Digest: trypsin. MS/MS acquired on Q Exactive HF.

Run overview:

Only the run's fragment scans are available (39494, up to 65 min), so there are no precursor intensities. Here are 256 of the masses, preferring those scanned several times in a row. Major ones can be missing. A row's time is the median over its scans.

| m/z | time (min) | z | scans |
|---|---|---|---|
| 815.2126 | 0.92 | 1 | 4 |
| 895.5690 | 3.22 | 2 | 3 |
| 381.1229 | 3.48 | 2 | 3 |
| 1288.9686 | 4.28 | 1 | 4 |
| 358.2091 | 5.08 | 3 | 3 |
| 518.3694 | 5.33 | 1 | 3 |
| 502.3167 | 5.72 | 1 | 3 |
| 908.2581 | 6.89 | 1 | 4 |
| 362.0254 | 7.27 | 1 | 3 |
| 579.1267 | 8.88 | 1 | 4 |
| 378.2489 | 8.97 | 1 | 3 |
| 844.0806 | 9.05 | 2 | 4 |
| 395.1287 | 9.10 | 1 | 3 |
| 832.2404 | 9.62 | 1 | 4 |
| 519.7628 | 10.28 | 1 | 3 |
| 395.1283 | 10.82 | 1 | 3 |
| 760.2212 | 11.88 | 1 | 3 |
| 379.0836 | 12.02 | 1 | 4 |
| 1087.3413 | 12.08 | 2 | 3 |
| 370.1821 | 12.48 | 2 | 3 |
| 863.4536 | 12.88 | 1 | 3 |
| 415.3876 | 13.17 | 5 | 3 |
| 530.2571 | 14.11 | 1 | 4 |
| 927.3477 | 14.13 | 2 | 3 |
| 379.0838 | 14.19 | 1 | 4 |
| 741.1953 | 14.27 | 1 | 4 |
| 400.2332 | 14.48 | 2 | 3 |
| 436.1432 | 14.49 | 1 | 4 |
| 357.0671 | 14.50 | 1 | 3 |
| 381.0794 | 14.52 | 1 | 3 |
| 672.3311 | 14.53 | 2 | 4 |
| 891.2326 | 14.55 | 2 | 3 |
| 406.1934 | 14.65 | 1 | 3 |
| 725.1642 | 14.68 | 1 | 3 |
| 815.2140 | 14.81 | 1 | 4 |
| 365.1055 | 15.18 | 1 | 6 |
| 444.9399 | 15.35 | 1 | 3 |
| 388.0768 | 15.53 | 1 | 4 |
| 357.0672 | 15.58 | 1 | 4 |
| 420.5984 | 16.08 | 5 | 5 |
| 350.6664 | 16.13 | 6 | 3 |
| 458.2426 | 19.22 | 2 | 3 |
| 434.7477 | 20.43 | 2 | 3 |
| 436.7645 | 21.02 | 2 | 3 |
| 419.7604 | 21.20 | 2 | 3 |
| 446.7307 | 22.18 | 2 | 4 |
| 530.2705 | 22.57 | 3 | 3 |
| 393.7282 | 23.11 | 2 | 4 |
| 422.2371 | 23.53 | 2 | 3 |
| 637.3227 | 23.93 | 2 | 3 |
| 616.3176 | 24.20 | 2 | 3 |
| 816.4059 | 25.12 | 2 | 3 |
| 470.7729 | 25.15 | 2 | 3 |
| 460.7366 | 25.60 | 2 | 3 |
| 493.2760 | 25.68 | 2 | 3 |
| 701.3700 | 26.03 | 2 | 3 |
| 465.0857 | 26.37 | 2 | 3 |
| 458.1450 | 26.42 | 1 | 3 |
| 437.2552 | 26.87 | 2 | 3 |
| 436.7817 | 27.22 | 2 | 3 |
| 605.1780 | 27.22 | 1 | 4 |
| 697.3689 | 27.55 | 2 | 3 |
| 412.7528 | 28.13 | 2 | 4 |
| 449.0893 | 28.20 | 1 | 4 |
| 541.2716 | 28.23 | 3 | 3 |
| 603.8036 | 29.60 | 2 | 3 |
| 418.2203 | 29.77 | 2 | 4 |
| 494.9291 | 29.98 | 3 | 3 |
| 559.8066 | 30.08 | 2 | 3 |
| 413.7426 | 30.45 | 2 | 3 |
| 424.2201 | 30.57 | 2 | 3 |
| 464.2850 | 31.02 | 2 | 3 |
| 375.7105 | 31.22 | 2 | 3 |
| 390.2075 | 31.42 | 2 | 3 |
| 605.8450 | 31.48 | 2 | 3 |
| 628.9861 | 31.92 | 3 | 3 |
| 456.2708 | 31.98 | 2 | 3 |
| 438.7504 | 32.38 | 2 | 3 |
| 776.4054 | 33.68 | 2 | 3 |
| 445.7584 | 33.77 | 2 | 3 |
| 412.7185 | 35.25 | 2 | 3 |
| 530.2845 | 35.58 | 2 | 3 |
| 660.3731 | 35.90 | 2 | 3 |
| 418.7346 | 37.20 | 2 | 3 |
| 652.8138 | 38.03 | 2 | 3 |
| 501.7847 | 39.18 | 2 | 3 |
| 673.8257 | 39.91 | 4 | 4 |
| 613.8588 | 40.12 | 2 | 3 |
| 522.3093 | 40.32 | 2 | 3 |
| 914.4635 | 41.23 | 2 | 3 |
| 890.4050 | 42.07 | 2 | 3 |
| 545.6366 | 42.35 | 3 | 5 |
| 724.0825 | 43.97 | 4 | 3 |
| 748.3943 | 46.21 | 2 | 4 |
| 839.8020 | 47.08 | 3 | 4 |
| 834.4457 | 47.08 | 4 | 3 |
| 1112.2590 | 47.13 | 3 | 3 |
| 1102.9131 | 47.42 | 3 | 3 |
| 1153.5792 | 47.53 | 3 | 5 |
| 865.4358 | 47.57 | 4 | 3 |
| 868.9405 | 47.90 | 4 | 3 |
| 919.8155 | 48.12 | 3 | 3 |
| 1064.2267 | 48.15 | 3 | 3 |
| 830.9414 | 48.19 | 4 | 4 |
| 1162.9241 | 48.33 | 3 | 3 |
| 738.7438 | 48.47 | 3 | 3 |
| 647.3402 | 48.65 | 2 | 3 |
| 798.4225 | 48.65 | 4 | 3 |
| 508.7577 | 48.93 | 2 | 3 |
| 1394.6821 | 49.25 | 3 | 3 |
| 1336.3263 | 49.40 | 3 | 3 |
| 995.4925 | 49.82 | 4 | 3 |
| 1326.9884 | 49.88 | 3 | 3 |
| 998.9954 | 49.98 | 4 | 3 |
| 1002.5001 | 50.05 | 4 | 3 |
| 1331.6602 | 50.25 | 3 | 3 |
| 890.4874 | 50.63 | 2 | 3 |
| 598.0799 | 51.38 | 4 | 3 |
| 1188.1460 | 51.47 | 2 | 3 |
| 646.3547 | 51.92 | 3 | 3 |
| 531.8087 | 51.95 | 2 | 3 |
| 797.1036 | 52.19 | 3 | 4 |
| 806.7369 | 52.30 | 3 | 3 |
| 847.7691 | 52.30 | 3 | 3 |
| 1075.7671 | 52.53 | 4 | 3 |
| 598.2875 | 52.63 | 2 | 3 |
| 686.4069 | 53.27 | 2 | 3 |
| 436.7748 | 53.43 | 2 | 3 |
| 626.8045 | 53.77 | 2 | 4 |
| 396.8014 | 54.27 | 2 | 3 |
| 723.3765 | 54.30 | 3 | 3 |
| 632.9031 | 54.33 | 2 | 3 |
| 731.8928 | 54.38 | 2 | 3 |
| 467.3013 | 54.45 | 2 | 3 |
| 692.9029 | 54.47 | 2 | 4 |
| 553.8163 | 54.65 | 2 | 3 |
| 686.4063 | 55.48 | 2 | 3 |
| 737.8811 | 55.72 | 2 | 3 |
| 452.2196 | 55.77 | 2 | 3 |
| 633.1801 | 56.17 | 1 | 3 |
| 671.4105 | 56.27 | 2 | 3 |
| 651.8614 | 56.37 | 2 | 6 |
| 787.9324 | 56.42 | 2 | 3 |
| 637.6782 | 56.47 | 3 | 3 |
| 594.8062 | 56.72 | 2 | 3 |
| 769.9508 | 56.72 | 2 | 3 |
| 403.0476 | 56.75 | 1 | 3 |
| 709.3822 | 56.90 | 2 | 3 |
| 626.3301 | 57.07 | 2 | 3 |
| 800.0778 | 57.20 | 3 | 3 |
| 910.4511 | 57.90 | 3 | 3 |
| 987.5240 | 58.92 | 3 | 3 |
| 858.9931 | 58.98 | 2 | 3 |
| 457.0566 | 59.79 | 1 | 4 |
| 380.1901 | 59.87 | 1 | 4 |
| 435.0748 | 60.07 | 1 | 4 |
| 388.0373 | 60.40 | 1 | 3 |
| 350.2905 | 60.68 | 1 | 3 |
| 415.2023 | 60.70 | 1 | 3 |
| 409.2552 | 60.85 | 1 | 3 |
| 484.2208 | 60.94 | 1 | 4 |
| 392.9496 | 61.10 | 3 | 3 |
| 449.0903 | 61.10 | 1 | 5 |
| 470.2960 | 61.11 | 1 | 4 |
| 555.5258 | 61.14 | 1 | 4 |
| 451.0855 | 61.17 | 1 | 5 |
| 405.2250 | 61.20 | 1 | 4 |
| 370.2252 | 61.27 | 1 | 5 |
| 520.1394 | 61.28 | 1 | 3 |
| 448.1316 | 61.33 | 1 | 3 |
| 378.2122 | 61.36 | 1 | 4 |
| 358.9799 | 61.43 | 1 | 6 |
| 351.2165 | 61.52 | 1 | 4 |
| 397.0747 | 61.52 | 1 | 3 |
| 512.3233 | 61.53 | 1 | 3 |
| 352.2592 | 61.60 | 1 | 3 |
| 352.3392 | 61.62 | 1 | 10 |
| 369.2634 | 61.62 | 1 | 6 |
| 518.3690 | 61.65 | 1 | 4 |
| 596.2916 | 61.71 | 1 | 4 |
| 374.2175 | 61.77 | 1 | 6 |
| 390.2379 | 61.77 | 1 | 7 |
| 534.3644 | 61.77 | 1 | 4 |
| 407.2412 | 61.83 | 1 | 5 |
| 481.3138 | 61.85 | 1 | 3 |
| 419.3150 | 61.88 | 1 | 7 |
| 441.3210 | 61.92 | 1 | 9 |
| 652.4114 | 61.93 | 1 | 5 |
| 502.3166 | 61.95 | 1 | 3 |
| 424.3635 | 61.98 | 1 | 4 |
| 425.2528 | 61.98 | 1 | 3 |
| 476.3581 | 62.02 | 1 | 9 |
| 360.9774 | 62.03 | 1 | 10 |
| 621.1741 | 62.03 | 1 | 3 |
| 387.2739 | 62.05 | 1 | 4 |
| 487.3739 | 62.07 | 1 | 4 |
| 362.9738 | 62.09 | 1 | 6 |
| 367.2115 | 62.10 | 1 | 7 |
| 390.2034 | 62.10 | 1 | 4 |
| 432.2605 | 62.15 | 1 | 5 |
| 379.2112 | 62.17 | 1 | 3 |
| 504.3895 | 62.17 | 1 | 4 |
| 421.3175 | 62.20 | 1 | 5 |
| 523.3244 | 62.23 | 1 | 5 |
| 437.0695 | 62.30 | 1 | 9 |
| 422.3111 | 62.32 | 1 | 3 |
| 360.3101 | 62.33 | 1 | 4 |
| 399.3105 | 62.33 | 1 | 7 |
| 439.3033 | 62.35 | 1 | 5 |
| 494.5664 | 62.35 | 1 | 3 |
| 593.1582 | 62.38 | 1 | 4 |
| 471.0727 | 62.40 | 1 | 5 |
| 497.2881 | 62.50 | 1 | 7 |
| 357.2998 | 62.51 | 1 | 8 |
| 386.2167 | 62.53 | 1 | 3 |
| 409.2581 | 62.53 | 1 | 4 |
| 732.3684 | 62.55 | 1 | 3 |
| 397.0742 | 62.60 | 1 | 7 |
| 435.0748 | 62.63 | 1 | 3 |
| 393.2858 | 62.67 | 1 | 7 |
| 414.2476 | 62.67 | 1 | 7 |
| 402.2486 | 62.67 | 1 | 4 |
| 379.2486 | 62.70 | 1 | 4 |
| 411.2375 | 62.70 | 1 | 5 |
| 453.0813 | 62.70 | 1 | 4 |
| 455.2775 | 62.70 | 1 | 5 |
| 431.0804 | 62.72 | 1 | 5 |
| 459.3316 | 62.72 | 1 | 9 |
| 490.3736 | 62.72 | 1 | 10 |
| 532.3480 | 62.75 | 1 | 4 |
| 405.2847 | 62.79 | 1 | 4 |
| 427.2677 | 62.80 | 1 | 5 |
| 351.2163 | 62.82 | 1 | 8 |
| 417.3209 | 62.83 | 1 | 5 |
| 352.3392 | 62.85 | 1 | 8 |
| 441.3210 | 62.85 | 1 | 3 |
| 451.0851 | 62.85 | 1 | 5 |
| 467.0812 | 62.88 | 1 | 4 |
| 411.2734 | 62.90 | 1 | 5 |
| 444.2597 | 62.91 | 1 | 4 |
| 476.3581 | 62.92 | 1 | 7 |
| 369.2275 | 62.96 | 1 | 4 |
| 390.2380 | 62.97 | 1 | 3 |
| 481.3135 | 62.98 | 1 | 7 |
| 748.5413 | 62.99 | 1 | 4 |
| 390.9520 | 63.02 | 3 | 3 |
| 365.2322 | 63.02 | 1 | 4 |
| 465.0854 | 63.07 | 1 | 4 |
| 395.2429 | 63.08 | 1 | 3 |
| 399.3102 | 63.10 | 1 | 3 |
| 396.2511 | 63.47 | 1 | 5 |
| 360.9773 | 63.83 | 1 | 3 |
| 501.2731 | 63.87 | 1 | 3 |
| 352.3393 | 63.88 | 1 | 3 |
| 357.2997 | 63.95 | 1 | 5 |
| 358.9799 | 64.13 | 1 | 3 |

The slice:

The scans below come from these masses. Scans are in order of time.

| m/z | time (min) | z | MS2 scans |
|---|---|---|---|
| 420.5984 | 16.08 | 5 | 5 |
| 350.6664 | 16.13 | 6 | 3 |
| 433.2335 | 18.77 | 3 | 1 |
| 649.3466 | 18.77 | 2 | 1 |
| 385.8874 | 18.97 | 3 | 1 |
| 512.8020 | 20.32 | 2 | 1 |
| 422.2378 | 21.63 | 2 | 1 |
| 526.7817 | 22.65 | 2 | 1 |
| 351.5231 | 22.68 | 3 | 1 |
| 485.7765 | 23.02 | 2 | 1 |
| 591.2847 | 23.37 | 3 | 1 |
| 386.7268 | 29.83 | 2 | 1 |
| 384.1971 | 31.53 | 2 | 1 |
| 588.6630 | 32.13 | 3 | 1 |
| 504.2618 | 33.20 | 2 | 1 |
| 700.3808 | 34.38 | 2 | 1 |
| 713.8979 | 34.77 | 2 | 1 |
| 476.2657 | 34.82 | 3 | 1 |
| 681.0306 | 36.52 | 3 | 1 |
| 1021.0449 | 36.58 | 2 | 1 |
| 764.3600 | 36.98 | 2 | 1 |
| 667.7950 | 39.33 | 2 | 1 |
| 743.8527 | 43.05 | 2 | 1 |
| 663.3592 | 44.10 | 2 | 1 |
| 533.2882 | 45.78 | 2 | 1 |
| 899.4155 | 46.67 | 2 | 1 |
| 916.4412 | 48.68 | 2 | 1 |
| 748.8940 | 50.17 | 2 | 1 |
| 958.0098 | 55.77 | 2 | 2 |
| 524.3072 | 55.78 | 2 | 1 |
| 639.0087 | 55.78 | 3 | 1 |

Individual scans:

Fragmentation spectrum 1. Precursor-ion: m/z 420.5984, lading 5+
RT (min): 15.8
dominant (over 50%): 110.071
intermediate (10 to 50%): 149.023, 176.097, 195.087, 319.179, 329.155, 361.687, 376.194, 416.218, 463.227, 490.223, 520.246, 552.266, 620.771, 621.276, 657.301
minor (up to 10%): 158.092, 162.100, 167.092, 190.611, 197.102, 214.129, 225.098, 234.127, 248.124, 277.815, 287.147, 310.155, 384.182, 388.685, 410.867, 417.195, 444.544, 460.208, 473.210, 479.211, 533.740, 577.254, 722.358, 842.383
What each peak is: 376.19 is y4 | 463.23 is y5 | 520.25 is y6 | 657.30 is y7 | 329.16 is y7++ | 842.38 is y9 | 490.22 is y10++ | 533.74 is y11++ | 577.25 is y12++ | 620.77 is y13++ | 214.13 is b2 | 176.10 is b3++ | 248.12 is b5++ | 552.27 is b6 | 722.36 is b8 | 361.69 is b8++ | 287.15 is b9+++ | 158.09 is y1-NH3 | 384.18 is y8-H2O++ | 197.10 is b2-NH3 | 167.09 is b3-H2O++ | 417.20 is p-NH3^5 | 195.09 is int. HG | 225.10 is int. HS | 110.07 is immonium H | 621.28 is y13++ isotope
Candidates, best first:
1) GRHGSGLGHSSSHGQHGSGSGR: 0.99

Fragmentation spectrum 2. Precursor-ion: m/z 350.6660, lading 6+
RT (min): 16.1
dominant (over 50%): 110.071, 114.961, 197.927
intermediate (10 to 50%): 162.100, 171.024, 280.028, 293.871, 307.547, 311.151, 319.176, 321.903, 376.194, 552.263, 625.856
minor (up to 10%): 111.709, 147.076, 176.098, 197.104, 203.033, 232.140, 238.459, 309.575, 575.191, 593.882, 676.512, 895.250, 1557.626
The same neutral mass as scan 1, at another charge and at about the same time. Recurring here: that scan's b3++, b6 and y4.
What each peak is: 232.14 is y2 | 319.18 is y3 | 376.19 is y4 | 176.10 is b3++ | 552.26 is b6 | 197.10 is b2-NH3 | 110.07 is immonium H
Candidates, best first:
1) GRHGSGLGHSSSHGQHGSGSGR: 0.60

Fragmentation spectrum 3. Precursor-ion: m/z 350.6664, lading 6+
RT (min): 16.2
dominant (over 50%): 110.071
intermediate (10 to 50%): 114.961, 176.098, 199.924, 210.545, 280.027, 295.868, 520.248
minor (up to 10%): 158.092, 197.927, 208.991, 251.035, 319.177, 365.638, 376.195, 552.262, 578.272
The same neutral mass as scan 1, in a different charge state and at about the same time. Recurring here: that scan's b3++, b6, y4 and y6.
What each peak is: 319.18 is y3 | 376.20 is y4 | 520.25 is y6 | 176.10 is b3++ | 552.26 is b6 | 158.09 is y1-NH3 | 110.07 is immonium H
Candidates, best first:
1) GRHGSGLGHSSSHGQHGSGSGR: 0.60

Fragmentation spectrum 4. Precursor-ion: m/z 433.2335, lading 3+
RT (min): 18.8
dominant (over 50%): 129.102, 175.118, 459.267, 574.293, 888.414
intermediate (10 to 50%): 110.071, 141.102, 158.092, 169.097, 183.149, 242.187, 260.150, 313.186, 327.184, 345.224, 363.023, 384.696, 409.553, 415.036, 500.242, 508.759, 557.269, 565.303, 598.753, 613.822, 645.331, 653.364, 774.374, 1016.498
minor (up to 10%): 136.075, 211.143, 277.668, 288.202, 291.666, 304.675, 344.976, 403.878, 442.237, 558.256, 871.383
What each peak is: 175.12 is y1 | 288.20 is y2 | 345.22 is y3 | 459.27 is y4 | 574.29 is y5 | 645.33 is y6 | 774.37 is y7 | 888.41 is y8 | 508.76 is y9++ | 565.30 is y10++ | 613.82 is y11++ | 409.55 is y11+++ | 169.10 is b2 | 653.36 is b6 | 327.18 is b6++ | 158.09 is y1-NH3 | 442.24 is y4-NH3 | 557.27 is y5-NH3 | 871.38 is y8-NH3 | 500.24 is y9-NH3++ | 141.10 is a2 | 183.15 is int. PI-CO | 211.14 is int. PI | 242.19 is int. IK
Candidates, best first:
1) APIKNEADNGLR: 0.99

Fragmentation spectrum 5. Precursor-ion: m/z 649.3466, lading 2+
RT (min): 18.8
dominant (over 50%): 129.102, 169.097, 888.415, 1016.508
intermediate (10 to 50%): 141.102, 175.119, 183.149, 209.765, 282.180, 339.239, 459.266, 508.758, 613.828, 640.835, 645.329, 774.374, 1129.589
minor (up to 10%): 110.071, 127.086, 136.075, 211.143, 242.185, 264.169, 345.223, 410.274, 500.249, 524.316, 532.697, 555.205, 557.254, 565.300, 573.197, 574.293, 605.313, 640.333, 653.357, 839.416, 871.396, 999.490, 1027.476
Same neutral mass as scan 4, in a different charge state and at about the same time. Shared peaks include scan 4's y4, y5, y6, y7, y8, y9++, y10++ and y11++.
What each peak is: 175.12 is y1 | 345.22 is y3 | 459.27 is y4 | 574.29 is y5 | 645.33 is y6 | 774.37 is y7 | 888.42 is y8 | 1016.51 is y9 | 508.76 is y9++ | 1129.59 is y10 | 565.30 is y10++ | 613.83 is y11++ | 169.10 is b2 | 282.18 is b3 | 410.27 is b4 | 524.32 is b5 | 653.36 is b6 | 839.42 is b8 | 871.40 is y8-NH3 | 999.49 is y9-NH3 | 500.25 is y9-NH3++ | 605.31 is y11-NH3++ | 264.17 is b3-H2O | 141.10 is a2 | 640.33 is p-H2O++ | 640.84 is p-NH3++ | 183.15 is int. PI-CO | 211.14 is int. PI | 242.19 is int. IK | 339.24 is int. PIK
Candidates, best first:
1) APIKNEADNGLR: 0.99

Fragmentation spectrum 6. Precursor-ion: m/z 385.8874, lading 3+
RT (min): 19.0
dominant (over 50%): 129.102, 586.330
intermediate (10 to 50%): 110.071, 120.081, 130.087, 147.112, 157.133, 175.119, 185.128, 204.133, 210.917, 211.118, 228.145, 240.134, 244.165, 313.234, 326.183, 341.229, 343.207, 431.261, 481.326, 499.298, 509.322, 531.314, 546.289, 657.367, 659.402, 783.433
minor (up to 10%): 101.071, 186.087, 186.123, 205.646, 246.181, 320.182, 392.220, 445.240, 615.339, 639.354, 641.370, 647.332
What each peak is: 147.11 is y1 | 246.18 is y2 | 431.26 is y4 | 546.29 is y5 | 647.33 is y6 | 228.15 is b2 | 341.23 is b3 | 509.32 is b5 | 129.10 is y1-H2O | 130.09 is y1-NH3 | 211.12 is b2-NH3 | 313.23 is a3 | 481.33 is a5 | 101.07 is immonium Q
Candidates, best first:
1) ARLPATDGQVK: 0.99

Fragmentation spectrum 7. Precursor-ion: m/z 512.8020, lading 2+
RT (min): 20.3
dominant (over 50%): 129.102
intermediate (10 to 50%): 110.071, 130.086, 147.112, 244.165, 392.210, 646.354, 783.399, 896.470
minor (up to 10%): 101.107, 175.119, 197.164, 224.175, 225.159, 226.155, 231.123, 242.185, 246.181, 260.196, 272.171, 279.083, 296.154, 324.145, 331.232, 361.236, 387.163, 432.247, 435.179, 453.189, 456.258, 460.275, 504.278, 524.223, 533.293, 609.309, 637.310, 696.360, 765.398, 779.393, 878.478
What each peak is: 147.11 is y1 | 260.20 is y2 | 331.23 is y3 | 460.28 is y4 | 646.35 is y5 | 392.21 is y6++ | 456.26 is y7++ | 242.19 is b2 | 765.40 is b6 | 878.48 is b7 | 129.10 is y1-H2O | 130.09 is y1-NH3 | 224.18 is b2-H2O | 225.16 is b2-NH3 | 361.24 is b3-H2O | 387.16 is int. WEA | 435.18 is int. HWE-H2O | 453.19 is int. HWE | 524.22 is int. HWEA | 101.11 is immonium K | 110.07 is immonium H
Candidates, best first:
1) LKHWEAIK: 0.99
Further peaks fit a co-eluting peptide: KLSYTGEVK (2+, m/z 512.79): 246.18 is y2 | 432.25 is y4 | 533.29 is y5 | 779.39 is b7 | 896.47 is y8

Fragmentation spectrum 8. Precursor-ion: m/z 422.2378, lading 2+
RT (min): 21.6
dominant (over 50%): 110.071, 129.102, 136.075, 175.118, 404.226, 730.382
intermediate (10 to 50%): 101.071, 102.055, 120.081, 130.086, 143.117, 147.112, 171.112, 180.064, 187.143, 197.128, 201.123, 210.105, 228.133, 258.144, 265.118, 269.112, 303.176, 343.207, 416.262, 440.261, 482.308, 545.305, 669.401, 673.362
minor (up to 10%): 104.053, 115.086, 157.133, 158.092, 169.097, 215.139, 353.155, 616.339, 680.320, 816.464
What each peak is: 175.12 is y1 | 303.18 is y2 | 416.26 is y3 | 545.31 is y4 | 616.34 is y5 | 730.38 is y6 | 228.13 is b2 | 158.09 is y1-NH3 | 101.07 is immonium Q | 102.06 is immonium E
Candidates, best first:
1) INAEIQR: 0.95

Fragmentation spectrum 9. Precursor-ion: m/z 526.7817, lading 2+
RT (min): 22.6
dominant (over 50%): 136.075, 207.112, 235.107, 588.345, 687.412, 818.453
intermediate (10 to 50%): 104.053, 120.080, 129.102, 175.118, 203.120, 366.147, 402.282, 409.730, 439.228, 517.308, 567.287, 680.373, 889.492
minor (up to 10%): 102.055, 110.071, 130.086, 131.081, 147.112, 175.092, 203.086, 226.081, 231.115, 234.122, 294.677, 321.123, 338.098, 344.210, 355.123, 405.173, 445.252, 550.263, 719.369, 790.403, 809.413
What each peak is: 175.12 is y1 | 402.28 is y3 | 517.31 is y4 | 588.35 is y5 | 294.68 is y5++ | 687.41 is y6 | 344.21 is y6++ | 818.45 is y7 | 409.73 is y7++ | 889.49 is y8 | 445.25 is y8++ | 235.11 is b2 | 366.15 is b3 | 207.11 is a2 | 203.09 is int. AM | 203.12 is int. MV-CO | 231.12 is int. MV | 104.05 is immonium M | 136.08 is immonium Y
Candidates, best first:
1) YAMVADVKR: 0.99

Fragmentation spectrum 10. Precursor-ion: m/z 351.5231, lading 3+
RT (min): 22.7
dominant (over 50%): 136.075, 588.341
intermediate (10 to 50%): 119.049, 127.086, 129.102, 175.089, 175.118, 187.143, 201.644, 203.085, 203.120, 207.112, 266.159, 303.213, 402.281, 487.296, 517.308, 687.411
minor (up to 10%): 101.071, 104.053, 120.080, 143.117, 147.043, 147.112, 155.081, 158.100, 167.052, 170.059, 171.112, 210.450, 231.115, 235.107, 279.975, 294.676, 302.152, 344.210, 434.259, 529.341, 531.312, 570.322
The same neutral mass as scan 9, in a different charge state and at about the same time. Recurring here: scan 9's b2, y1, y3, y4, y5, y5++, y6 and y6++.
What each peak is: 175.12 is y1 | 303.21 is y2 | 402.28 is y3 | 201.64 is y3++ | 517.31 is y4 | 588.34 is y5 | 294.68 is y5++ | 687.41 is y6 | 344.21 is y6++ | 235.11 is b2 | 207.11 is a2 | 143.12 is int. VA-CO | 171.11 is int. VA | 175.09 is int. AM-CO | 203.09 is int. AM | 203.12 is int. MV-CO | 231.12 is int. MV | 302.15 is int. AMV | 104.05 is immonium M | 136.08 is immonium Y
Candidates, best first:
1) YAMVADVKR: 0.99

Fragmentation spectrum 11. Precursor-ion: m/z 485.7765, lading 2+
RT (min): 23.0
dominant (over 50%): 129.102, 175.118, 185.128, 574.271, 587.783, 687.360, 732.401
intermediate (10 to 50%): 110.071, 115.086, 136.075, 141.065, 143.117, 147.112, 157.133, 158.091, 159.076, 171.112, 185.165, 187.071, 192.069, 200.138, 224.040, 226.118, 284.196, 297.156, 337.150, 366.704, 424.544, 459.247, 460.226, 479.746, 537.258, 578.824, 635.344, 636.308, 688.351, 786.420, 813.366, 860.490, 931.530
What each peak is: 175.12 is y1 | 460.23 is y4 | 574.27 is y5 | 687.36 is y6 | 786.42 is y7 | 185.13 is b2 | 284.20 is b3 | 158.09 is y1-NH3 | 157.13 is a2
Candidates, best first:
1) LAVINGNNR: 0.90

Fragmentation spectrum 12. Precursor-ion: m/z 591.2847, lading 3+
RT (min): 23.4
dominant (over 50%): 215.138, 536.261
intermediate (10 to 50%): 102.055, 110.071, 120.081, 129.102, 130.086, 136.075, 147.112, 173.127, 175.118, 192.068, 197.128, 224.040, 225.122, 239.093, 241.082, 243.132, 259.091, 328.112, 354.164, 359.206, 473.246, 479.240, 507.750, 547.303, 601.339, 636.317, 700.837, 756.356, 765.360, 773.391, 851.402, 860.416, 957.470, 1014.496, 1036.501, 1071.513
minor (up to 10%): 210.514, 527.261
What each peak is: 175.12 is y1 | 359.21 is y3 | 473.25 is y4 | 601.34 is y5 | 773.39 is y7 | 860.42 is y8 | 957.47 is y9 | 479.24 is y9++ | 1014.50 is y10 | 507.75 is y10++ | 1071.51 is y11 | 536.26 is y11++ | 636.32 is y13++ | 700.84 is y14++ | 765.36 is y15++ | 243.13 is b2 | 756.36 is y7-NH3 | 527.26 is y11-H2O++ | 225.12 is b2-H2O | 354.16 is b3-H2O | 102.06 is a1 | 215.14 is a2 | 241.08 is int. EE-H2O | 259.09 is int. EE
Candidates, best first:
1) ELEESLGGPSGDKNSPR: 0.99

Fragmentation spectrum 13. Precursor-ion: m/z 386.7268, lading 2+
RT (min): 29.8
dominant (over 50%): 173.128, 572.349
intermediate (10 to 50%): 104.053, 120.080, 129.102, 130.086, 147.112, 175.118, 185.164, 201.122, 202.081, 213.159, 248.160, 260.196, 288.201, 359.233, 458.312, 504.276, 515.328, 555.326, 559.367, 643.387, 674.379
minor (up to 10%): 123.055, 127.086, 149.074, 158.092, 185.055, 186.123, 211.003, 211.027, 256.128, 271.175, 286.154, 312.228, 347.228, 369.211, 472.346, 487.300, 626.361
What each peak is: none made
Candidates, best first: unidentified

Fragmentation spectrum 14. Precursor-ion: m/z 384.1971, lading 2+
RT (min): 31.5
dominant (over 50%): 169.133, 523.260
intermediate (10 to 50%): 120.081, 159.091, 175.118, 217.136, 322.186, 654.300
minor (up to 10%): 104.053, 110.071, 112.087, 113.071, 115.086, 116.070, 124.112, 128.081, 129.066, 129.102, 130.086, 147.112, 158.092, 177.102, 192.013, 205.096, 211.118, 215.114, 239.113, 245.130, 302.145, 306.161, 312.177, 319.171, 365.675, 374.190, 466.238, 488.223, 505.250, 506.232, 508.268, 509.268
What each peak is: 175.12 is y1 | 319.17 is y3 | 466.24 is y4 | 523.26 is y5 | 654.30 is y6 | 245.13 is b2 | 158.09 is y1-NH3 | 215.11 is y2-NH3 | 302.15 is y3-NH3 | 505.25 is y5-H2O | 506.23 is y5-NH3 | 217.14 is a2 | 177.10 is int. GF-CO | 205.10 is int. GF | 104.05 is immonium M | 112.09 is immonium R-NH3 | 120.08 is immonium F
Candidates, best first:
1) LMGFSGR: 0.99

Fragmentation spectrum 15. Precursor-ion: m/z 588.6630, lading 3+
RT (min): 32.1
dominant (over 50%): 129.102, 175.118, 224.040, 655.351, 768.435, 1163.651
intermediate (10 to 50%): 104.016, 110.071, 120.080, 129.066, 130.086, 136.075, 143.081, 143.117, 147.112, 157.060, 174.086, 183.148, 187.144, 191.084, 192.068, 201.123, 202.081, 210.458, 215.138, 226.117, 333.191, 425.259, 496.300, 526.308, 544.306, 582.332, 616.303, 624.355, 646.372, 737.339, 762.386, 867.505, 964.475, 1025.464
What each peak is: 175.12 is y1 | 425.26 is y3 | 526.31 is y4 | 655.35 is y5 | 768.44 is y6 | 867.51 is y7 | 1163.65 is y10 | 582.33 is y10++ | 646.37 is y11++ | 202.08 is b2 | 174.09 is a2 | 110.07 is immonium H
Candidates, best first:
1) NSGTIKPQAVIETLHR: 0.99

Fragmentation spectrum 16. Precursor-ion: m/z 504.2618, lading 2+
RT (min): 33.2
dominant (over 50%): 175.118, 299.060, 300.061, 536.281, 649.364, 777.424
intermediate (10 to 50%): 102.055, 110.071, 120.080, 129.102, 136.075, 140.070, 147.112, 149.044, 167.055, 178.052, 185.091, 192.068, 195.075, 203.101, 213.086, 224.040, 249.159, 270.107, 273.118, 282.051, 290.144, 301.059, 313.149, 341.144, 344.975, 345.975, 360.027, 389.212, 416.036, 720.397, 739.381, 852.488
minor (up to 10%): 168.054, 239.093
What each peak is: 175.12 is y1 | 290.14 is y2 | 389.21 is y3 | 536.28 is y4 | 649.36 is y5 | 720.40 is y6 | 777.42 is y7 | 273.12 is y2-NH3 | 213.09 is b2-H2O | 270.11 is b3-H2O | 341.14 is b4-H2O | 102.06 is a1 | 203.10 is a2 | 120.08 is immonium F
Candidates, best first:
1) ETGALFVDR: 0.99

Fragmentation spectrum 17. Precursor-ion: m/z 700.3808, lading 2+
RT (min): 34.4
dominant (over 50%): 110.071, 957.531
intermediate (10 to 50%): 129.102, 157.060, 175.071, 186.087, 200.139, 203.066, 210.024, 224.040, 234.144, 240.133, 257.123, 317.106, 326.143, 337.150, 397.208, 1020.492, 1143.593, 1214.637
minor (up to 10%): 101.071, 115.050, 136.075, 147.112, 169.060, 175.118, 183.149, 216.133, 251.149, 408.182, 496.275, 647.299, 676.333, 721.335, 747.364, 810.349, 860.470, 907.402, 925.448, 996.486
What each peak is: 175.12 is y1 | 957.53 is y8 | 186.09 is b2 | 257.12 is b3 | 169.06 is b2-NH3 | 326.14 is b4-H2O | 101.07 is immonium Q
Candidates, best first:
1) GQASVPTTLQLER: 0.90

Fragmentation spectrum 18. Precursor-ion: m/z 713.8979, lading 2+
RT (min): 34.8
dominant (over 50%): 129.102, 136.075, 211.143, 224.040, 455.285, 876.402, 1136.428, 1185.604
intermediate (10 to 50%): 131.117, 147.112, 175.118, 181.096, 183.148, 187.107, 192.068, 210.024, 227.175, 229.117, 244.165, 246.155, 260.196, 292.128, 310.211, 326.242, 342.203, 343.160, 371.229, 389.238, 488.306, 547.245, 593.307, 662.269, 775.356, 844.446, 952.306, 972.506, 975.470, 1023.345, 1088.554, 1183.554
What each peak is: 175.12 is y1 | 246.16 is y2 | 547.25 is y5 | 662.27 is y6 | 775.36 is y7 | 876.40 is y8 | 975.47 is y9 | 1088.55 is y10 | 1185.60 is y11 | 593.31 is y11++ | 310.21 is int. PLV
Candidates, best first:
1) KLPLVTIDGEDAR: 0.99

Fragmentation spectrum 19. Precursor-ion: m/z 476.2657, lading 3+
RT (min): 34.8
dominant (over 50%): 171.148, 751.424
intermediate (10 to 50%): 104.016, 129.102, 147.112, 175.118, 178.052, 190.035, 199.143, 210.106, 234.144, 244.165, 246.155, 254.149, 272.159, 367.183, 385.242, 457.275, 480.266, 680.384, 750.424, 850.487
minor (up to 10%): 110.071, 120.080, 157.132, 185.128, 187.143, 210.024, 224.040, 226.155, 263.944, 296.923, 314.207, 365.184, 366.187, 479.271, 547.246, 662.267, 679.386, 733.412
The same neutral mass as scan 18, at another charge and at about the same time. Shared peaks include scan 18's y1, y2, y5 and y6.
What each peak is: 175.12 is y1 | 246.16 is y2 | 547.25 is y5 | 662.27 is y6
Candidates, best first:
1) KLPLVTIDGEDAR: 0.90

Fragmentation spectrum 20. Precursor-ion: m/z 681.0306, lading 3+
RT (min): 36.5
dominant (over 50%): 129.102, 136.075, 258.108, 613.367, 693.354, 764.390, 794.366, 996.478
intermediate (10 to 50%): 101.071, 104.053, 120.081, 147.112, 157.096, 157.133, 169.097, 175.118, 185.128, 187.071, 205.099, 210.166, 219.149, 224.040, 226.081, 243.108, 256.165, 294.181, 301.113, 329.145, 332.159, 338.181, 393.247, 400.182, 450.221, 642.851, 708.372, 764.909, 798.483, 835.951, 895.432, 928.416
What each peak is: 147.11 is y1 | 613.37 is y6 | 798.48 is y8 | 642.85 is y12++ | 708.37 is y13++ | 764.91 is y14++ | 835.95 is y16++ | 187.07 is b2 | 258.11 is b3 | 129.10 is y1-H2O | 256.17 is int. AIA | 101.07 is immonium Q | 104.05 is immonium M
Candidates, best first:
1) ADAIAAIMTQEQGKPVAQAK: 0.90
Further peaks fit a co-eluting peptide: QNQDKPAYVTMAGNEVFK (3+, m/z 680.67): 243.11 is b2 | 294.18 is y2 | 393.25 is y3 | 693.35 is y6 | 764.39 is y7 | 895.43 is y8 | 996.48 is y9

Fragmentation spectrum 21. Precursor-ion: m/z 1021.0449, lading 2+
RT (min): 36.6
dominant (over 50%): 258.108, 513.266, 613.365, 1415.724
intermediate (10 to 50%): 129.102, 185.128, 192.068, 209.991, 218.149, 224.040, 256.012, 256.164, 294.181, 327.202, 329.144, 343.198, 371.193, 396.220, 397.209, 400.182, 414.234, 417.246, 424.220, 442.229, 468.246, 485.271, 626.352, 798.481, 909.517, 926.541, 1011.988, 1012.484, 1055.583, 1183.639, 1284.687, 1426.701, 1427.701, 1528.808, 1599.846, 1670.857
The same neutral mass as scan 20, in a different charge state and at about the same time. Recurring here: scan 20's b3, y6 and y8.
What each peak is: 218.15 is y2 | 417.25 is y4 | 613.37 is y6 | 798.48 is y8 | 926.54 is y9 | 1055.58 is y10 | 1183.64 is y11 | 1284.69 is y12 | 1415.72 is y13 | 1528.81 is y14 | 1599.85 is y15 | 258.11 is b3 | 371.19 is b4 | 442.23 is b5 | 513.27 is b6 | 626.35 is b7 | 129.10 is y1-H2O | 909.52 is y9-NH3 | 424.22 is b5-H2O | 343.20 is a4 | 414.23 is a5 | 485.27 is a6 | 185.13 is int. AI | 256.16 is int. AIA | 327.20 is int. AIAA | 396.22 is int. PVAQ
Candidates, best first:
1) ADAIAAIMTQEQGKPVAQAK: 0.99

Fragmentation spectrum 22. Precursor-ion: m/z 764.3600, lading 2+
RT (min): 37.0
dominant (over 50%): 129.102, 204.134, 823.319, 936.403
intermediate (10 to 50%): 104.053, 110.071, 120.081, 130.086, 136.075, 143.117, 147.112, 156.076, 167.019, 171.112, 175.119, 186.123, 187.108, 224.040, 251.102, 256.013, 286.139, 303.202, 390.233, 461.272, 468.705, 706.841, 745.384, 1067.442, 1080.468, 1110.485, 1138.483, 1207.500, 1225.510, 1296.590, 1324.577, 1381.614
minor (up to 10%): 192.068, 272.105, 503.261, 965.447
What each peak is: 147.11 is y1 | 204.13 is y2 | 303.20 is y3 | 390.23 is y4 | 461.27 is y5 | 706.84 is y13++ | 823.32 is b7 | 936.40 is b8 | 468.71 is b8++ | 1067.44 is b9 | 1138.48 is b10 | 1225.51 is b11 | 1324.58 is b12 | 1381.61 is b13 | 129.10 is y1-H2O | 130.09 is y1-NH3 | 186.12 is y2-H2O | 187.11 is y2-NH3 | 1207.50 is b11-H2O | 1110.49 is a10 | 1296.59 is a12 | 286.14 is int. GDL | 104.05 is immonium M | 136.08 is immonium Y
Candidates, best first:
1) DRDYTGDLMASVGK: 0.99

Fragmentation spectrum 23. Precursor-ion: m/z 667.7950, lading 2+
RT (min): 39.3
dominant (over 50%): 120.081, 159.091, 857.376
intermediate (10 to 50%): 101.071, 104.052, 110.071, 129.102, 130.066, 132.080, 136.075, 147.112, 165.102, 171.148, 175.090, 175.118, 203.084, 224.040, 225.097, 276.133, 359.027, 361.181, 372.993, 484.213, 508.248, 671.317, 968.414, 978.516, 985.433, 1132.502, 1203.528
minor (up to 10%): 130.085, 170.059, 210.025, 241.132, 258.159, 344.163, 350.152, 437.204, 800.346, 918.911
What each peak is: 175.12 is y1 | 361.18 is y3 | 508.25 is y4 | 671.32 is y5 | 800.35 is y6 | 857.38 is y7 | 985.43 is y8 | 1132.50 is y9 | 1203.53 is y10 | 203.08 is b2 | 350.15 is b3 | 968.41 is y8-NH3 | 484.21 is y8-H2O++ | 175.09 is a2 | 276.13 is int. FQ | 101.07 is immonium Q | 104.05 is immonium M | 120.08 is immonium F | 136.08 is immonium Y
Candidates, best first:
1) MAFQGEYFADR: 0.99

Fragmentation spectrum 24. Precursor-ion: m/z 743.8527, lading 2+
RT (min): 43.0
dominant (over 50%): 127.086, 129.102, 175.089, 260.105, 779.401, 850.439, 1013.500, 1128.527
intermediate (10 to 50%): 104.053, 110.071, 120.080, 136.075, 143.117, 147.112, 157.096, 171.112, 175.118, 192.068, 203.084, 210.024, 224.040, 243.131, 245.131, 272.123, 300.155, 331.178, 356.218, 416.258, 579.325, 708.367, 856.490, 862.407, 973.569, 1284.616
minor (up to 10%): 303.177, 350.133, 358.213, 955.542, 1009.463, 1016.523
What each peak is: 175.12 is y1 | 303.18 is y2 | 416.26 is y3 | 579.33 is y4 | 708.37 is y5 | 779.40 is y6 | 850.44 is y7 | 1013.50 is y8 | 1128.53 is y9 | 1284.62 is y11 | 203.08 is b2 | 260.11 is b3 | 175.09 is a2 | 129.10 is int. GV-CO | 157.10 is int. GV | 272.12 is int. GVD | 350.13 is int. DYA | 104.05 is immonium M | 136.08 is immonium Y
Candidates, best first:
1) AMGVDYAAEYLQR: 0.99

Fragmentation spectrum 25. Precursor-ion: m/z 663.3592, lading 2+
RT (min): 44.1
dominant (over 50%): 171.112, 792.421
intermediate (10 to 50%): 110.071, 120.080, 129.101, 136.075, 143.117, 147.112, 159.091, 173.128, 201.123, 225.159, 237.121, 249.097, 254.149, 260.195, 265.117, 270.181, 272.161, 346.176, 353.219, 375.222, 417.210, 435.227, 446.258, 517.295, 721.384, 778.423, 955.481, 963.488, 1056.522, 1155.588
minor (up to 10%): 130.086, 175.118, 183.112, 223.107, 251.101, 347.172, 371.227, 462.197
What each peak is: 147.11 is y1 | 260.20 is y2 | 375.22 is y3 | 446.26 is y4 | 517.30 is y5 | 721.38 is y7 | 792.42 is y8 | 955.48 is y9 | 1056.52 is y10 | 1155.59 is y11 | 171.11 is b2 | 270.18 is b3 | 371.23 is b4 | 129.10 is y1-H2O | 130.09 is y1-NH3 | 353.22 is b4-H2O | 143.12 is a2 | 173.13 is int. VT-CO | 183.11 is int. VT-H2O | 201.12 is int. VT | 237.12 is int. TY-CO | 254.15 is int. AVT-H2O | 265.12 is int. TY | 272.16 is int. AVT | 347.17 is int. AGFA | 120.08 is immonium F | 136.08 is immonium Y
Candidates, best first:
1) VAVTYAGFAADLK: 0.99

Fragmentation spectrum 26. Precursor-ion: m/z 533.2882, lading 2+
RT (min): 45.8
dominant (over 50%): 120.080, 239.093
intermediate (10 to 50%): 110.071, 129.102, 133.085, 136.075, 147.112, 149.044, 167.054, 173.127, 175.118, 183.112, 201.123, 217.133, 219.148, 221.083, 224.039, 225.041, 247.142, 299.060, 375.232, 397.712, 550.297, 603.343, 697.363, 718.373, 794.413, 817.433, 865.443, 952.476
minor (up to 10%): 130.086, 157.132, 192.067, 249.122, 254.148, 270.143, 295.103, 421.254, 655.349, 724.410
What each peak is: 175.12 is y1 | 421.25 is y3 | 550.30 is y4 | 697.36 is y5 | 794.41 is y6 | 397.71 is y6++ | 865.44 is y7 | 952.48 is y8 | 201.12 is b2 | 183.11 is b2-H2O | 254.15 is b3-H2O | 173.13 is a2 | 219.15 is int. FV-CO | 247.14 is int. FV | 120.08 is immonium F
Candidates, best first:
1) LSAPFEFVR: 0.99

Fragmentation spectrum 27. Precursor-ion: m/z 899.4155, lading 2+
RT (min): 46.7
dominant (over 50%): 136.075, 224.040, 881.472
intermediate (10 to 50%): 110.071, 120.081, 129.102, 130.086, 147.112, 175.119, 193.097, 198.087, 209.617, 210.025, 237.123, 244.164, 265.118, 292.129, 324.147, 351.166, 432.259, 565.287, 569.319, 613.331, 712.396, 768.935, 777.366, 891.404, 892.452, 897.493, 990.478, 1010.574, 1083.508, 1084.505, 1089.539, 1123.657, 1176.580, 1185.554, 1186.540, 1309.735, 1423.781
What each peak is: 175.12 is y1 | 565.29 is y4 | 777.37 is y6 | 891.40 is y7 | 990.48 is y8 | 1089.54 is y9 | 1176.58 is y10 | 120.08 is immonium F | 136.08 is immonium Y
Candidates, best first:
1) AMYQQSVVNPDGFWR: 0.90

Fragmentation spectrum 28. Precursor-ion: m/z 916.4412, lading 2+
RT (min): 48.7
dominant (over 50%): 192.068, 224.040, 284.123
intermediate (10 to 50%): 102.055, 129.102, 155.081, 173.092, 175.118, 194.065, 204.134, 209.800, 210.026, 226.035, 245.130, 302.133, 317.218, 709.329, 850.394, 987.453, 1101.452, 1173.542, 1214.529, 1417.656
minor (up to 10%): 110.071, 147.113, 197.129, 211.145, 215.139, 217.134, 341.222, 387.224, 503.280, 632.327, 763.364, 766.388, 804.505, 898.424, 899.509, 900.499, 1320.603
What each peak is: 147.11 is y1 | 204.13 is y2 | 317.22 is y3 | 503.28 is y5 | 632.33 is y6 | 763.36 is y7 | 850.39 is y8 | 987.45 is y9 | 1173.54 is y10 | 1320.60 is y11 | 1417.66 is y12 | 709.33 is y12++ | 173.09 is b2 | 302.13 is b3 | 129.10 is y1-H2O | 155.08 is b2-H2O | 284.12 is b3-H2O | 211.15 is int. IP | 217.13 is int. PF-CO | 245.13 is int. PF | 102.06 is immonium E | 110.07 is immonium H
Candidates, best first:
1) ATEIPFWHSMEGELGK: 0.99

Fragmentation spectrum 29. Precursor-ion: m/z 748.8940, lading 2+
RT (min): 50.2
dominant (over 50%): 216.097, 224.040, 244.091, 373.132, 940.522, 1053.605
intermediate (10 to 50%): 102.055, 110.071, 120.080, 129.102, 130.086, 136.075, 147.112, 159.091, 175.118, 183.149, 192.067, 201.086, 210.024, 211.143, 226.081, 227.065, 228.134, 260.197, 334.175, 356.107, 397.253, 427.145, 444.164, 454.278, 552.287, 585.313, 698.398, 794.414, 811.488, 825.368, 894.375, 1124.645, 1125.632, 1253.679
What each peak is: 147.11 is y1 | 260.20 is y2 | 397.25 is y3 | 454.28 is y4 | 585.31 is y5 | 698.40 is y6 | 811.49 is y7 | 940.52 is y8 | 1053.61 is y9 | 1124.65 is y10 | 1253.68 is y11 | 244.09 is b2 | 373.13 is b3 | 444.16 is b4 | 129.10 is y1-H2O | 130.09 is y1-NH3 | 226.08 is b2-H2O | 227.07 is b2-NH3 | 356.11 is b3-NH3 | 427.15 is b4-NH3 | 216.10 is a2 | 201.09 is int. EA | 102.06 is immonium E | 110.07 is immonium H
Candidates, best first:
1) NEEALELLMGHLK: 0.99

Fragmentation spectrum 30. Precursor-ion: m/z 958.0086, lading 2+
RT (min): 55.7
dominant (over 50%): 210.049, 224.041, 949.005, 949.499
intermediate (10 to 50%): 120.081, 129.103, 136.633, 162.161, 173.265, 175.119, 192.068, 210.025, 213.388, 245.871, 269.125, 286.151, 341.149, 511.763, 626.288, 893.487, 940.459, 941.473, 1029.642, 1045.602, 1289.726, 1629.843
What each peak is: 175.12 is y1 | 1045.60 is y9 | 1289.73 is y11 | 893.49 is y15++ | 286.15 is b2 | 626.29 is b5 | 269.13 is b2-NH3 | 949.01 is p-H2O++ | 949.50 is p-NH3++ | 120.08 is immonium F
Candidates, best first:
1) ERPQDIMPLTELFVAR: 0.90

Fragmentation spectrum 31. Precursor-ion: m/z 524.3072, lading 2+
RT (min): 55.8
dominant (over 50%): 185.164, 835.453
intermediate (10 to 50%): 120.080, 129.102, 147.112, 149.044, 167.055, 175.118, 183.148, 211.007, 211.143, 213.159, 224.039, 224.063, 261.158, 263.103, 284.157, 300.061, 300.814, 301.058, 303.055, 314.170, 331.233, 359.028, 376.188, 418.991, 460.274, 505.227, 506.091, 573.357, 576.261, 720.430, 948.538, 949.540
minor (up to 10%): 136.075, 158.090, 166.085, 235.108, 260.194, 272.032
What each peak is: 147.11 is y1 | 260.19 is y2 | 331.23 is y3 | 460.27 is y4 | 573.36 is y5 | 720.43 is y6 | 835.45 is y7 | 948.54 is y8 | 213.16 is b2 | 129.10 is y1-H2O | 185.16 is a2 | 235.11 is int. DF-CO | 261.16 is int. FL | 263.10 is int. DF | 314.17 is int. LEA | 376.19 is int. LDF | 505.23 is int. DFLE | 120.08 is immonium F | 949.54 is y8 isotope
Candidates, best first:
1) VLDFLEALK: 0.99

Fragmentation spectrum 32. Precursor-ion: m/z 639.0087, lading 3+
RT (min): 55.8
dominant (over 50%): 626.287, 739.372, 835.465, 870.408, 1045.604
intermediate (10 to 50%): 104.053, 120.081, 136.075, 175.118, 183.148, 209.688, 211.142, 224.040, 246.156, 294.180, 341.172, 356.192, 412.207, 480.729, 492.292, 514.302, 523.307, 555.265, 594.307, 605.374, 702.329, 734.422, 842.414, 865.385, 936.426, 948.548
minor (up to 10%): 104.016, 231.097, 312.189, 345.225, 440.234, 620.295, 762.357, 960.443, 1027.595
The same neutral mass as scan 30, at another charge and at about the same time. The peaks in common include that scan's b5, y1 and y9.
What each peak is: 175.12 is y1 | 246.16 is y2 | 345.23 is y3 | 492.29 is y4 | 605.37 is y5 | 734.42 is y6 | 835.47 is y7 | 948.55 is y8 | 1045.60 is y9 | 523.31 is y9++ | 626.29 is b5 | 739.37 is b6 | 870.41 is b7 | 1027.60 is y9-H2O | 514.30 is y9-H2O++ | 842.41 is a7 | 183.15 is int. PL-CO | 211.14 is int. PL | 231.10 is int. TE | 294.18 is int. PLT-H2O | 312.19 is int. PLT | 104.05 is immonium M | 120.08 is immonium F
Candidates, best first:
1) ERPQDIMPLTELFVAR: 0.99

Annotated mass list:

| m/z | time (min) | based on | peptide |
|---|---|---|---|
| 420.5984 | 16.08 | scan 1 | GRHGSGLGHSSSHGQHGSGSGR |
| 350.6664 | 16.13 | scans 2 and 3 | GRHGSGLGHSSSHGQHGSGSGR (uncertain) |
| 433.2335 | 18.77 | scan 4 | APIKNEADNGLR |
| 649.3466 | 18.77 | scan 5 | APIKNEADNGLR |
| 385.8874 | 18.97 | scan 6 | ARLPATDGQVK |
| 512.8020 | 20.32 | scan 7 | LKHWEAIK |
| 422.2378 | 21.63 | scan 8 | INAEIQR |
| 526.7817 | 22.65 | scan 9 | YAMVADVKR |
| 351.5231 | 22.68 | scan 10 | YAMVADVKR |
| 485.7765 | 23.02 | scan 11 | LAVINGNNR |
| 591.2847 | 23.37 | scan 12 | ELEESLGGPSGDKNSPR |
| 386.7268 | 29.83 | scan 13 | no label |
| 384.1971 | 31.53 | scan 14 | LMGFSGR |
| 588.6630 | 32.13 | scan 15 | NSGTIKPQAVIETLHR |
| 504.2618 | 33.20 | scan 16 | ETGALFVDR |
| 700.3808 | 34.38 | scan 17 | GQASVPTTLQLER |
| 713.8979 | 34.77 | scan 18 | KLPLVTIDGEDAR |
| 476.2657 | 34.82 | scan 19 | KLPLVTIDGEDAR |
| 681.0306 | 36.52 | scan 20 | ADAIAAIMTQEQGKPVAQAK |
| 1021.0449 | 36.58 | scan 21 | ADAIAAIMTQEQGKPVAQAK |
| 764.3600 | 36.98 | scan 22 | DRDYTGDLMASVGK |
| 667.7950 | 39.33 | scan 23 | MAFQGEYFADR |
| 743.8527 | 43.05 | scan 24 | AMGVDYAAEYLQR |
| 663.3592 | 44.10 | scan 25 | VAVTYAGFAADLK |
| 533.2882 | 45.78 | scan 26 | LSAPFEFVR |
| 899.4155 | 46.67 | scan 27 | AMYQQSVVNPDGFWR |
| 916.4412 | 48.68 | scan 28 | ATEIPFWHSMEGELGK |
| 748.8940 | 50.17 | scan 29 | NEEALELLMGHLK |
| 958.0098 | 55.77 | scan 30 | ERPQDIMPLTELFVAR |
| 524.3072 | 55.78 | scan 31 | VLDFLEALK |
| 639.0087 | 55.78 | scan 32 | ERPQDIMPLTELFVAR |